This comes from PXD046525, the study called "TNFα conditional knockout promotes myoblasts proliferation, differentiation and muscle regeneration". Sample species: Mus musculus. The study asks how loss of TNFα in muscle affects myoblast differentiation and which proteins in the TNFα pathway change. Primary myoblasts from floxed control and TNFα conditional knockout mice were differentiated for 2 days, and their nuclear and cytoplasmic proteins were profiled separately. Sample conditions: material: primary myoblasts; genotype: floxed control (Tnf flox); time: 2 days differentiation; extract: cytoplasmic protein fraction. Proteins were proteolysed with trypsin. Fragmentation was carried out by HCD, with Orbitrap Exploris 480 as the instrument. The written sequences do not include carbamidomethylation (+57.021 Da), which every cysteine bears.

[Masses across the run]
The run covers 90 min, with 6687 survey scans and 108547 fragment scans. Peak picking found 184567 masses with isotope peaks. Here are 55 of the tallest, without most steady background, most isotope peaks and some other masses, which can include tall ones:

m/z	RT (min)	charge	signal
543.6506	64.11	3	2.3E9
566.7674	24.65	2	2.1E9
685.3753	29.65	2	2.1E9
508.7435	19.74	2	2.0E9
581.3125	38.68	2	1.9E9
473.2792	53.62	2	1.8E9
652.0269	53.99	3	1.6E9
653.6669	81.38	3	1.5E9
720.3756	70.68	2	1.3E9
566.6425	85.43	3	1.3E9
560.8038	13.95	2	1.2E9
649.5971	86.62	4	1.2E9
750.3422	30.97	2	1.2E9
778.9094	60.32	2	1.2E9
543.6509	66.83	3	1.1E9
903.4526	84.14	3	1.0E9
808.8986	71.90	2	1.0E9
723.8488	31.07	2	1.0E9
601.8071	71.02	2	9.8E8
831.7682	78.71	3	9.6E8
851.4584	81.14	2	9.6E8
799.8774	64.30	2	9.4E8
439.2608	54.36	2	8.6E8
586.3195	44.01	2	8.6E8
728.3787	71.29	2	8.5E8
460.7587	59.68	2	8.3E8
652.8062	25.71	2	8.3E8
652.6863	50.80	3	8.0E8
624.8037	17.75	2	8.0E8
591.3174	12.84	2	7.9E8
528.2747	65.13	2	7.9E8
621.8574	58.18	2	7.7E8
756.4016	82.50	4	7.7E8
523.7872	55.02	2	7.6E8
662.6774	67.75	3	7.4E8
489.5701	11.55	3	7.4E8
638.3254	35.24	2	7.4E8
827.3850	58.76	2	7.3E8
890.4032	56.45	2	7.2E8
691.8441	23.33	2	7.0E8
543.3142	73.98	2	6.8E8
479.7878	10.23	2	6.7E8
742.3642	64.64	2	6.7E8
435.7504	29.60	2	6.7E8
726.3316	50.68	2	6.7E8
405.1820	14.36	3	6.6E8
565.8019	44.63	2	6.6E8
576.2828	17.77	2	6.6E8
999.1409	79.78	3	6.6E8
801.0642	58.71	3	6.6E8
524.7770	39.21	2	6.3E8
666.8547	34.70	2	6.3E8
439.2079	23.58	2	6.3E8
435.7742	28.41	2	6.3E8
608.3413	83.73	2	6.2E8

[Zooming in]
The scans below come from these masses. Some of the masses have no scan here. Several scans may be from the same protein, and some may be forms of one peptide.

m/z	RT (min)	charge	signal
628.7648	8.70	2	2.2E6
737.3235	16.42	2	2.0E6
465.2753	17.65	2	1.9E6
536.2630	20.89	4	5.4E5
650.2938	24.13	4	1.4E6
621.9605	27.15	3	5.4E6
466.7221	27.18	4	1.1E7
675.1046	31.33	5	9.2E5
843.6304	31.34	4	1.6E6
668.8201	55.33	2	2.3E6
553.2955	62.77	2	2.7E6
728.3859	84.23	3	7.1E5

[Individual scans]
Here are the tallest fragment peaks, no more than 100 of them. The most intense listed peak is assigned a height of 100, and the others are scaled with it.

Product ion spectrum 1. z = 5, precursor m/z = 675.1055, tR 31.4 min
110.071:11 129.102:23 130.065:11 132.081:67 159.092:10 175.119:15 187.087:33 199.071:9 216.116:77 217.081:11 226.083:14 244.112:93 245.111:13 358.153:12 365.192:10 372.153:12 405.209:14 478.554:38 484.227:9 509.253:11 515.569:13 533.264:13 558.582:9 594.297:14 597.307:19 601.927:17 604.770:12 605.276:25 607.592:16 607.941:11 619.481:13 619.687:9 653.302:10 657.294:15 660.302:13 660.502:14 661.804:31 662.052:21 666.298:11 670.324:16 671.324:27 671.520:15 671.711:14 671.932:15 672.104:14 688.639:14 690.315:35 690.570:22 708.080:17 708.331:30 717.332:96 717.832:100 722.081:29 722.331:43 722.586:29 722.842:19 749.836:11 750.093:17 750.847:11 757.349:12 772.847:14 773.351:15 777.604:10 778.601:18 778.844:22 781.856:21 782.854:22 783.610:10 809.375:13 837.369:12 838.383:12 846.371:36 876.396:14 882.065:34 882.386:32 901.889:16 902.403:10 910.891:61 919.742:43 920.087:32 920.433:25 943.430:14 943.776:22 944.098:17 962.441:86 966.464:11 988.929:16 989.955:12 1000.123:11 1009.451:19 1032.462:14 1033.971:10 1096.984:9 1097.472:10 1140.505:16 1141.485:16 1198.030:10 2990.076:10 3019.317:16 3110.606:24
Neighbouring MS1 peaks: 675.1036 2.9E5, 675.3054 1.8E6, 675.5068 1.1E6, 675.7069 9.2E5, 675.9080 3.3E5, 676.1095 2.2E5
Fragment ions:
175.119	y1+ +R
405.209	y3+ +TE
533.264	y4+ +Q
670.324	y5+ +H
604.770	y10++
717.332	y12++ +PQ
478.554	y12+++
781.856	y13++ +E
846.371	y14++ +E
910.891	y15++ +E
607.592	y15+++
988.929	y17++ +GV
1032.462	y18++ +S
688.639	y18+++
1096.984	y19++ +E
1140.505	y20++ +S
882.065	y24+++
919.742	y25+++ +L
943.430	y26+++ +A
962.441	y27+++ +G
244.112	b2+ +GW
358.153	b3+ +N
653.302	y5-NH3+
838.383	y7-NH3+
660.302	y11-NH3++
708.331	y12-H2O++
772.847	y13-H2O++
773.351	y13-NH3++
837.369	y14-H2O++
901.889	y15-H2O++
717.832	b15-H2O++
1009.451	b20-H2O++
216.116	a2+
671.711	p-NH3^5
199.071	internal SE-H2O
217.081	internal SE
365.192	internal LGGH
372.153	internal NEGA
110.071	imm H
159.092	imm W
Match: GWNEGALGGHLSESGVEEEPQHESGQHQTER
Assignment confidence: very strong, 99%
Source protein: Raftlin-2 (Rftn2, Q8CHX7)

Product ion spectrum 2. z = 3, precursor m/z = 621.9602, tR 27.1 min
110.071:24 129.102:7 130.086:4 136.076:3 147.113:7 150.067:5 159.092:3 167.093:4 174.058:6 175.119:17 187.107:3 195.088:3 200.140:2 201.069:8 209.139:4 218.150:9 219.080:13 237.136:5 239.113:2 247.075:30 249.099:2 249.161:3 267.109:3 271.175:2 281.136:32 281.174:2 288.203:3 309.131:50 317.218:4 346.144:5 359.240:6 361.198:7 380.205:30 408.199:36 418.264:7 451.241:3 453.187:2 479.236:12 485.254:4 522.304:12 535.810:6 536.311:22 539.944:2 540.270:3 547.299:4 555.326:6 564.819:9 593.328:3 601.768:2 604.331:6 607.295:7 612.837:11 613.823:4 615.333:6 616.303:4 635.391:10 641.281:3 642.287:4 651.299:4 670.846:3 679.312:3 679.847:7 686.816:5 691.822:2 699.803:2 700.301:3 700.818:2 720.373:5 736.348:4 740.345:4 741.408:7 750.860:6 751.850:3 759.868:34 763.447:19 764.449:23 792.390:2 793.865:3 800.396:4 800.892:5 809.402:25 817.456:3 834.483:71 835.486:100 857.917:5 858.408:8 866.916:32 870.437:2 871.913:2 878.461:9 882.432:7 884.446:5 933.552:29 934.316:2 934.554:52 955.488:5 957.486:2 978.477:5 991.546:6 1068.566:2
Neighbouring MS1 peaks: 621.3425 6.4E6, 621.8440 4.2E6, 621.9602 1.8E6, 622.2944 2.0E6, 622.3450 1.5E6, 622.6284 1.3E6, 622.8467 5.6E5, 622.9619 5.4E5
Fragment ions:
147.113	y1+ +K
218.150	y2+ +A
317.218	y3+ +V
418.264	y4+ +T
555.326	y5+ +H
741.408	y6+ +W
878.461	y7+ +H
991.546	y8+ +L
615.333	y10++ +TH
679.847	y11++ +E
759.868	y12++ +C
809.402	y13++ +V
866.916	y14++ +D
247.075	b2+ +MD
346.144	b3+ +V
129.102	y1-H2O+
130.086	y1-NH3+
200.140	y2-H2O+
670.846	y11-H2O++
750.860	y12-H2O++
800.396	y13-H2O++
800.892	y13-NH3++
857.917	y14-H2O++
858.408	y14-NH3++
219.080	a2+
110.071	imm H
159.092	imm W
Match: MDVCETHLHWHTVAK
Assignment confidence: very strong, 99%
Source protein: Amyloid-beta precursor protein (App, P12023)
Looks chimeric with: GGGHVAQIYAIR, charge 2, m/z 621.34; its peaks: y1+ 175.119, y2+ 288.203, b4+ 309.131, y3+ 359.240, b5+ 408.199, b6+ 479.236, y4+ 522.304, b7+ 607.295, y5+ 635.391, y6+ 763.447, y7+ 834.483, y8+ 933.552

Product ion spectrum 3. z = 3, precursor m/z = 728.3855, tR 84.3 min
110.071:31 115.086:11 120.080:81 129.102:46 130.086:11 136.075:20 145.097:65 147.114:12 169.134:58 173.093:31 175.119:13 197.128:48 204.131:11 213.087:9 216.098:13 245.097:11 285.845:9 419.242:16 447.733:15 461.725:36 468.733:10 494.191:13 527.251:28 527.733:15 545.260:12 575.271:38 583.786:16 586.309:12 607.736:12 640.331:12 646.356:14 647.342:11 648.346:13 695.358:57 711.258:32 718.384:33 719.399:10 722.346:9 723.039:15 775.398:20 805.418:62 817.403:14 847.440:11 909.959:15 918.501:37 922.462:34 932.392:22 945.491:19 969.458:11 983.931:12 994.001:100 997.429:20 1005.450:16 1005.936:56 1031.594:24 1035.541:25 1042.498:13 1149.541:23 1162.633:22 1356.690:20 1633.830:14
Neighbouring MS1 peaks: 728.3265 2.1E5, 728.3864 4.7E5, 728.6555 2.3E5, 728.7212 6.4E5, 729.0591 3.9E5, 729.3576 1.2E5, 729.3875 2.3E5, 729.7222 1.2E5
Fragment ions:
175.119	y1+ +R
419.242	y3+ +PF
718.384	y6+ +GLE
805.418	y7+ +S
918.501	y8+ +L
1031.594	y9+ +L
1162.633	y10+ +M
1356.690	y12+ +GH
909.959	y16++
945.491	y17++ +A
994.001	y18++ +P
695.358	y19+++ +P
197.128	b2+ +VP
922.462	b18-H2O++
169.134	a2+
110.071	imm H
120.080	imm F
Match: VPPASVFEGHMLLSGLEPFR
Assignment confidence: very strong, 99%
Source protein: Methionine synthase (Mtr, A6H5Y3)

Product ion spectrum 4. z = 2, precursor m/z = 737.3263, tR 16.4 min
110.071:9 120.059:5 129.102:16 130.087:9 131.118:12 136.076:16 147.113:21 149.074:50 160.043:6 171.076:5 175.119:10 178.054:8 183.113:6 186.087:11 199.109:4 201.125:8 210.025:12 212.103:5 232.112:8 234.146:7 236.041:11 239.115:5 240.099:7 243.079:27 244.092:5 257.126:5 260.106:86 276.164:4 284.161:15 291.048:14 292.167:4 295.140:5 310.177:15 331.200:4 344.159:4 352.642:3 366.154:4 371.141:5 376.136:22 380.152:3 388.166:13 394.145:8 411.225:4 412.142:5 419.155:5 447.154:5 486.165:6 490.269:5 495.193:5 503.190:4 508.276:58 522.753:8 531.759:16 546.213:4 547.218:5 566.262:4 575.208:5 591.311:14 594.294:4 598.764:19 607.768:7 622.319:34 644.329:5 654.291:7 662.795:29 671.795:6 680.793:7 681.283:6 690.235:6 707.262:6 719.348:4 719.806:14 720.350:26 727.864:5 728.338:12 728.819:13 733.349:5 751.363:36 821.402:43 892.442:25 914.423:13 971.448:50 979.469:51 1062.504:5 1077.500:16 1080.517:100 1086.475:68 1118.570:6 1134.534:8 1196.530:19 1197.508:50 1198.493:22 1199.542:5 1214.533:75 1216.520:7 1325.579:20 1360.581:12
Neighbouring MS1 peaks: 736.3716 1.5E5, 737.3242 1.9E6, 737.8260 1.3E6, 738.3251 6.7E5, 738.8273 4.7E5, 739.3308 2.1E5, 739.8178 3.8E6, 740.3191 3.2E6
Fragment ions:
147.113	y1+ +K
310.177	y2+ +Y
411.225	y3+ +T
508.276	y4+ +P
622.319	y5+ +N
751.363	y6+ +E
914.423	y7+ +Y
971.448	y8+ +G
1086.475	y9+ +N[Deamidated]
1214.533	y10+ +Q
607.768	y10++
671.795	y11++ +Q
260.106	b2+ +MQ
388.166	b3+ +Q
503.190	b4+ +N[Deamidated]
129.102	y1-H2O+
130.087	y1-NH3+
292.167	y2-H2O+
490.269	y4-H2O+
733.349	y6-H2O+
1196.530	y10-H2O+
1197.508	y10-NH3+
598.764	y10-H2O++
662.795	y11-H2O++
243.079	b2-NH3+
371.141	b3-NH3+
486.165	b4-NH3+
232.112	a2+
199.109	internal PT
212.103	internal NP
244.092	internal QN[Deamidated]
257.126	internal QQ
136.076	imm Y
Match: MQQN[Deamidated]GYENPTYK
Assignment confidence: strong, 90%
Source protein: Amyloid-beta precursor protein (App, P12023)

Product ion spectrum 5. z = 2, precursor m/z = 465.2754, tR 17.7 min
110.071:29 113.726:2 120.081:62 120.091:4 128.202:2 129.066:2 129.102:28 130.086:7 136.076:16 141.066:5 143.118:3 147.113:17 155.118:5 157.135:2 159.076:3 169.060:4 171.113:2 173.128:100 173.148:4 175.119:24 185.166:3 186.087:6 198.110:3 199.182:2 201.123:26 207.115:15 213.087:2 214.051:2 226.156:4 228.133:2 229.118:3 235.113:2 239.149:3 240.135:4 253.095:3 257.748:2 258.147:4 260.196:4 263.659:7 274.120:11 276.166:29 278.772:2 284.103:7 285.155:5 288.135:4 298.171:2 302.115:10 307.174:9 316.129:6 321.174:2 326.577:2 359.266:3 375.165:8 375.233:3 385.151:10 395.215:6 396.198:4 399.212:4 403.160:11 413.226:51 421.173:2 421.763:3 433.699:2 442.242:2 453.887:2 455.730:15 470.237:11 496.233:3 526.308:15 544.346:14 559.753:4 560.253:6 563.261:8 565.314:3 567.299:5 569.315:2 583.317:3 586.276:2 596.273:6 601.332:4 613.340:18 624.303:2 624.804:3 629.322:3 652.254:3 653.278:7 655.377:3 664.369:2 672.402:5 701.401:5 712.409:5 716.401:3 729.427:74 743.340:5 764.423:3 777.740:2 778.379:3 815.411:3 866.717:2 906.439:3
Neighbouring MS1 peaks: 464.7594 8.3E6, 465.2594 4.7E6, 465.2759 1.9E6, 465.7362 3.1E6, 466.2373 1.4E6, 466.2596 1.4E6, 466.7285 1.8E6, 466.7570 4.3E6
Fragment ions:
147.113	y1+ +K
260.196	y2+ +I
359.266	y3+ +V
544.346	y5+ +GQ
672.402	y6+ +Q
729.427	y7+ +G
421.763	y8++ +L
201.123	b2+ +SL
258.147	b3+ +G
129.102	y1-H2O+
130.086	y1-NH3+
655.377	y6-NH3+
712.409	y7-NH3+
240.135	b3-H2O+
173.128	a2+
285.155	internal GQV
Match: SLGQGQVIK
Assignment confidence: very strong, 99%
Source protein: Peptidyl-prolyl cis-trans isomerase FKBP5 (Fkbp5, Q64378)

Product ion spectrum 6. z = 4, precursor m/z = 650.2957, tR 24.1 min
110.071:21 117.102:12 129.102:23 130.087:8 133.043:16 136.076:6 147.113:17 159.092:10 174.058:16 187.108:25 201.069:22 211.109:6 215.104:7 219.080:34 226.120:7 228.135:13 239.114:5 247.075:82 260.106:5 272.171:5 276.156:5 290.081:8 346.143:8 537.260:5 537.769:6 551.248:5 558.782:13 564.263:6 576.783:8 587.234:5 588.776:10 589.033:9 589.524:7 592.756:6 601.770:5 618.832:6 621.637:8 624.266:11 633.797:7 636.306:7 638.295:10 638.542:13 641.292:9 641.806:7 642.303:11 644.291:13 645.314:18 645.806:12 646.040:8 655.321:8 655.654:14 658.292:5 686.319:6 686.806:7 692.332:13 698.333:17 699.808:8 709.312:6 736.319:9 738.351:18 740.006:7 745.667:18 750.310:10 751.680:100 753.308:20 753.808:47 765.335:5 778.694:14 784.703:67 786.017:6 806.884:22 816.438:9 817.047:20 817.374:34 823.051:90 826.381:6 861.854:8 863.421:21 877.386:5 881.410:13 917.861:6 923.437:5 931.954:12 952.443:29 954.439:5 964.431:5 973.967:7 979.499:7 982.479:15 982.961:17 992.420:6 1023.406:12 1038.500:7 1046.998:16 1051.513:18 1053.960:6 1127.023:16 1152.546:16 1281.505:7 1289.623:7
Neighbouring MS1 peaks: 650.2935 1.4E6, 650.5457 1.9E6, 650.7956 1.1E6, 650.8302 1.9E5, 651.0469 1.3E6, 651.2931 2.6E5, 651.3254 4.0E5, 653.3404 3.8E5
Against scan 2, the neutral mass is about 734.29 Da heavier. Recurring here: that scan's b2+, b3+ and y1+. Moved by the same mass, divided by the ion's charge: that scan's y2+ to 952.443 (y8+ here), y3+ to 1051.513 (y9+ here), y5+ to 1289.623 (y11+ here), y10++ to 982.479 (y16++ here), y11++ to 1046.998 (y17++ here).
Fragment ions:
147.113	y1+ +K
276.156	y2+ +E
624.266	y5+ +TCS
753.308	y6+ +E
881.410	y7+ +K
952.443	y8+ +A
1051.513	y9+ +V
576.783	y10++ +T
1289.623	y11+ +H
645.314	y11++
738.351	y12++ +W
806.884	y13++ +H
863.421	y14++ +L
931.954	y15++ +H
621.637	y15+++
982.479	y16++ +T
655.321	y16+++
1046.998	y17++ +E
698.333	y17+++
1127.023	y18++ +C
751.680	y18+++
784.703	y19+++ +V
588.776	y19++++
823.051	y20+++ +D
247.075	b2+ +MD
346.143	b3+ +V
923.437	b15++
129.102	y1-H2O+
130.087	y1-NH3+
636.306	y11-H2O++
973.967	y16-NH3++
765.335	b12-H2O++
219.080	a2+
646.040	p-NH3++++
187.108	internal DV-CO
215.104	internal DV
239.114	internal TH
260.106	internal VC
290.081	internal CE
110.071	imm H
133.043	imm C(cam)
159.092	imm W
655.654	y16+++ isotope
Match: MDVCETHLHWHTVAKETCSEK
Assignment confidence: very strong, 99%
Source protein: Amyloid-beta precursor protein (App, P12023)

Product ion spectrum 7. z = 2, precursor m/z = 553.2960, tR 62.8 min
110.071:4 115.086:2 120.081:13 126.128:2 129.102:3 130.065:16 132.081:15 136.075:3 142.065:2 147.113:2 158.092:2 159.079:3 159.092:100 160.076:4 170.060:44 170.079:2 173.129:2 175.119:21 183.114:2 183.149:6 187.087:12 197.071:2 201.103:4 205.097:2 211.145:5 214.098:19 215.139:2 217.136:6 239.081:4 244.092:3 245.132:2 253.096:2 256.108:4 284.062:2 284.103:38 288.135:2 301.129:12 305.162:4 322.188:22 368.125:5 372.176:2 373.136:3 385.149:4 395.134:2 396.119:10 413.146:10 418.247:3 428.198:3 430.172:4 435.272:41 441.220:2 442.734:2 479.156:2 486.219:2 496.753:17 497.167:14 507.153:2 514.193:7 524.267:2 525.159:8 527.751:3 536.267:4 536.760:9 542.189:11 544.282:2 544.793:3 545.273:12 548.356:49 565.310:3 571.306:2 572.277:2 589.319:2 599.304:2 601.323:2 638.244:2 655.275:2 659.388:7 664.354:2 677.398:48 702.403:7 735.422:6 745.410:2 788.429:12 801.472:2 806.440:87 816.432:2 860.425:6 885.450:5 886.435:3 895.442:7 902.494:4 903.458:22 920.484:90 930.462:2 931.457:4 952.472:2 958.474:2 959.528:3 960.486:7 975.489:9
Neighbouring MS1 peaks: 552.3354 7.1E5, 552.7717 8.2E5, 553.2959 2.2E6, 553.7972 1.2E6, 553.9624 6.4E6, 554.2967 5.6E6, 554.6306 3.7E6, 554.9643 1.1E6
Fragment ions:
175.119	y1+ +R
322.188	y2+ +F
565.310	y4+ +DK
735.422	y6+ +GI
895.442	y7+ +C
496.753	y8++ +P
211.145	b2+ +LP
428.198	b4+ +CG
158.092	y1-NH3+
305.162	y2-NH3+
183.149	a2+
120.081	imm F
Match: LPCGIDKFR
Assignment confidence: strong, 90%
Source protein: Amyloid-beta precursor protein (App, P12023)

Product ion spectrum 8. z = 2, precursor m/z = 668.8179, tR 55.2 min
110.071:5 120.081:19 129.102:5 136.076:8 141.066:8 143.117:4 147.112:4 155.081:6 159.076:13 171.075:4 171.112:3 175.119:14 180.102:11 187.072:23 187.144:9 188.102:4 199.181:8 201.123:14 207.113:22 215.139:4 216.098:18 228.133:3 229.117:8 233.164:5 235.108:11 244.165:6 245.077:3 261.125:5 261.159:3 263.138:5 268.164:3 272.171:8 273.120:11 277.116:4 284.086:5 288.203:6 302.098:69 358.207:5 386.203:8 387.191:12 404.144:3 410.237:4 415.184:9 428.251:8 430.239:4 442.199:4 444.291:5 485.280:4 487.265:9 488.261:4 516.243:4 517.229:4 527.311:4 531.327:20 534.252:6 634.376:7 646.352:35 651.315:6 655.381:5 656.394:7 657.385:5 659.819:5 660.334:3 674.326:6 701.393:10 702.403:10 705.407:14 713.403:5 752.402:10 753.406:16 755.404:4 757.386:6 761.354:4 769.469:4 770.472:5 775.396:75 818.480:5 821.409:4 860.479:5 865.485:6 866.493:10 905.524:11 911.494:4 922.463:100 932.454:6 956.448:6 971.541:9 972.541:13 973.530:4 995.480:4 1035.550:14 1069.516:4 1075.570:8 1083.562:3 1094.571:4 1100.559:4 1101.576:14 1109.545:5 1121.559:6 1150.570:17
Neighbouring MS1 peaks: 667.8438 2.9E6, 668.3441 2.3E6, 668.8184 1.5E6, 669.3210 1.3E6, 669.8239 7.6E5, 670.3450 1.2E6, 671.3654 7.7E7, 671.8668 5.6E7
Fragment ions:
175.119	y1+ +R
288.203	y2+ +I
444.291	y4+ +GV
531.327	y5+ +S
646.352	y6+ +D
775.396	y7+ +E
922.463	y8+ +F
1035.550	y9+ +L
1150.570	y10+ +D
187.072	b2+ +GE
302.098	b3+ +D
415.184	b4+ +L
757.386	y7-H2O+
284.086	b3-H2O+
159.076	a2+
387.191	a4+
659.819	p-H2O++
201.123	internal DL-CO
229.117	internal DL
233.164	internal LF-CO
245.077	internal ED
261.159	internal LF
277.116	internal FE
120.081	imm F
Match: GEDLFEDSGVIR
Assignment confidence: strong, 90%
Source protein: Peptidyl-prolyl cis-trans isomerase FKBP5 (Fkbp5, Q64378)

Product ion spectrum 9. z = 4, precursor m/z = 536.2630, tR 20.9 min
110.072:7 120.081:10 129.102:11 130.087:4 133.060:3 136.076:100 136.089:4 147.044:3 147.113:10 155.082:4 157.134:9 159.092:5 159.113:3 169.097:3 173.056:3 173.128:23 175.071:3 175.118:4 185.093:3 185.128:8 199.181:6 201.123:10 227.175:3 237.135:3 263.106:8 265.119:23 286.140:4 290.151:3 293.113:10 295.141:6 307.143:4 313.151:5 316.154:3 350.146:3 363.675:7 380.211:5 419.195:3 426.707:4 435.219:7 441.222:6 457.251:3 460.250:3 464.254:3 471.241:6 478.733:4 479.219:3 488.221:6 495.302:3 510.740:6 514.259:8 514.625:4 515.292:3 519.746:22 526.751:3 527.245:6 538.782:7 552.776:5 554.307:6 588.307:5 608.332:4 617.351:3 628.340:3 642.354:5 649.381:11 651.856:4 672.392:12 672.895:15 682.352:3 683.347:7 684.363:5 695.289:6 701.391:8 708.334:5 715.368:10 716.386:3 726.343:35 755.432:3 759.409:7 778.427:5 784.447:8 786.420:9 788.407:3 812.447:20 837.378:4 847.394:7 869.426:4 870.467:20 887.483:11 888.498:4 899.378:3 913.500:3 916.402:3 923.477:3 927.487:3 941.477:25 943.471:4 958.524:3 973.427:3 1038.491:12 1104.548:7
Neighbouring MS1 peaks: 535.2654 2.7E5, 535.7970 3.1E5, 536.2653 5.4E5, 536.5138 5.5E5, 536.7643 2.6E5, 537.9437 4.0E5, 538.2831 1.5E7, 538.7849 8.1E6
Fragment ions:
147.113	y1+ +K
514.259	y4+ +HTE
726.343	y6+ +PD
363.675	y6++
1038.491	y9+ +PSQ
519.746	y9++
293.113	b2+ +YE
941.477	b9+
471.241	b9++
1104.548	b10+ +Y
552.776	b10++
129.102	y1-H2O+
130.087	y1-NH3+
708.334	y6-H2O+
837.378	y7-NH3+
419.195	y7-NH3++
510.740	y9-H2O++
923.477	b9-H2O+
265.119	a2+
155.082	internal PG
169.097	internal PA
185.093	internal PS
295.141	internal PSQ-H2O
313.151	internal PSQ
350.146	internal PDH
110.072	imm H
136.076	imm Y
Match: YEGIRPAPGYPSQPDHTEK
Assignment confidence: strong, 90%
Source protein: Methionine synthase (Mtr, A6H5Y3)

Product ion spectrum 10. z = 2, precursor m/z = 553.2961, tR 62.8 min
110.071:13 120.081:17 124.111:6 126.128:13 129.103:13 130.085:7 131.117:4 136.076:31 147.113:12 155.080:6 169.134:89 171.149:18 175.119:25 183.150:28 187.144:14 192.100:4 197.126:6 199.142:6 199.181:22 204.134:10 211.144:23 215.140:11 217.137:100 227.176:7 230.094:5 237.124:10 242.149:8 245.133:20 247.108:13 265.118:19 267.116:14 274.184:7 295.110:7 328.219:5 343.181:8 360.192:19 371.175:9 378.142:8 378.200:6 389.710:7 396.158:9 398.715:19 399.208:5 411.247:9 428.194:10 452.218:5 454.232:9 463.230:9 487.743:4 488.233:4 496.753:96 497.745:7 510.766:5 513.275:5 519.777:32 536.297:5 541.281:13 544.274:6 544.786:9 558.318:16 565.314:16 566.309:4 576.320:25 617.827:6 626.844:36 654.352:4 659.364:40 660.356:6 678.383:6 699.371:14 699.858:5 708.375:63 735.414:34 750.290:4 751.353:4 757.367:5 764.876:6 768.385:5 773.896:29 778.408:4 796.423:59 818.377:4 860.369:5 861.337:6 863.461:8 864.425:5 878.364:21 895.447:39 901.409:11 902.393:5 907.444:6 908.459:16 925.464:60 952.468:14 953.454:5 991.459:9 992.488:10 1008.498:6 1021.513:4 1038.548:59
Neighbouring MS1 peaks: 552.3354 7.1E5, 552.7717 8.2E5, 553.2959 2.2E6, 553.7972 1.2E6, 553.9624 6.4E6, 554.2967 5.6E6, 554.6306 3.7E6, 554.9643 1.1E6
Same precursor as scan 7 and at about the same time. Shared peaks include scan 7's b2+, b4+, y1+, y4+, y6+, y7+ and y8++.
Fragment ions:
175.119	y1+ +R
565.314	y4+ +DKF
735.414	y6+ +GI
895.447	y7+ +C
496.753	y8++ +P
211.144	b2+ +LP
371.175	b3+ +C
428.194	b4+ +G
541.281	b5+ +I
487.743	y8-H2O++
183.150	a2+
343.181	a3+
544.786	p-NH3++
120.081	imm F
Match: LPCGIDKFR
Assignment confidence: very strong, 99%
Source protein: Amyloid-beta precursor protein (App, P12023)

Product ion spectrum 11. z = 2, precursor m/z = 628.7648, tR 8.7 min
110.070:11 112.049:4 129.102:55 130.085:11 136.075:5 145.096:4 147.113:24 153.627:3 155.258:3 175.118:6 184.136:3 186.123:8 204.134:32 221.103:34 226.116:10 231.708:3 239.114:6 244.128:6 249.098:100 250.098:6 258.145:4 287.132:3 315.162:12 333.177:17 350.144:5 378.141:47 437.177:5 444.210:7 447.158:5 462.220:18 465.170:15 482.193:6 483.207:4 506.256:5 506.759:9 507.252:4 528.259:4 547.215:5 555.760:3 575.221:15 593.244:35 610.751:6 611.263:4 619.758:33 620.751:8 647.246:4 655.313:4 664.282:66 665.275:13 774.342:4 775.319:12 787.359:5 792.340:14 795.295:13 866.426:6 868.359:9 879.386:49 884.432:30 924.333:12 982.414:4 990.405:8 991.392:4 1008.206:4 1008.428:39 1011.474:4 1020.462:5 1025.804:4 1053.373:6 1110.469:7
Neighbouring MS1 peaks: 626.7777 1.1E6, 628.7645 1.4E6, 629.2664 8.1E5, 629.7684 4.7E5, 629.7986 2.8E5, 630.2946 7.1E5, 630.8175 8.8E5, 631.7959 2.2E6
Fragment ions:
147.113	y1+ +K
204.134	y2+ +G
333.177	y3+ +E
462.220	y4+ +E
879.386	y8+
1008.428	y9+ +E
249.098	b2+ +[Gln->pyro-Glu]-QH
378.141	b3+ +E
465.170	b4+ +S
129.102	y1-H2O+
130.085	y1-NH3+
186.123	y2-H2O+
315.162	y3-H2O+
444.210	y4-H2O+
774.342	y7-H2O+
775.319	y7-NH3+
991.392	y9-NH3+
447.158	b4-H2O+
575.221	b5-H2O+
647.246	b6-NH3+
221.103	a2+
350.144	a3+
437.177	a4+
619.758	p-H2O++
287.132	internal SQA
110.070	imm H
Match: [Gln->pyro-Glu]-QHESQAMEEGK
Assignment confidence: very strong, 99%
Source protein: Peptidyl-prolyl cis-trans isomerase FKBP5 (Fkbp5, Q64378)

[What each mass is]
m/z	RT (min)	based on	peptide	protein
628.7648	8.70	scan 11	[Gln->pyro-Glu]-QHESQAMEEGK	Fkbp5
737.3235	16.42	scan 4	MQQN[Deamidated]GYENPTYK	App
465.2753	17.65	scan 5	SLGQGQVIK	Fkbp5
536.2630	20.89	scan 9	YEGIRPAPGYPSQPDHTEK	Mtr
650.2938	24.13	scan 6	MDVCETHLHWHTVAKETCSEK	App
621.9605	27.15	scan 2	MDVCETHLHWHTVAK	App
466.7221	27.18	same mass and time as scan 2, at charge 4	MDVCETHLHWHTVAK	App
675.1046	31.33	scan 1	GWNEGALGGHLSESGVEEEPQHESGQHQTER	Rftn2
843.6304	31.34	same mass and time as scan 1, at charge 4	GWNEGALGGHLSESGVEEEPQHESGQHQTER	Rftn2
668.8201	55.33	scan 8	GEDLFEDSGVIR	Fkbp5
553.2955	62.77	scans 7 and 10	LPCGIDKFR	App
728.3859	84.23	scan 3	VPPASVFEGHMLLSGLEPFR	Mtr

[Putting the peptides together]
- Scans 2, 4, 6, 7 and 10: 4 peptides of Amyloid-beta precursor protein (App, P12023). These scans cover residues 141-161, 172-180 and 752-763 of its 770 residues.
- Scans 3 and 9: 2 peptides of Methionine synthase (Mtr, A6H5Y3). These scans cover residues 333-352 and 1156-1174 of its 1253 residues.
- Scans 5, 8 and 11: 3 peptides of Peptidyl-prolyl cis-trans isomerase FKBP5 (Fkbp5, Q64378). These scans cover residues 80-88, 139-150 and 441-451 of its 456 residues.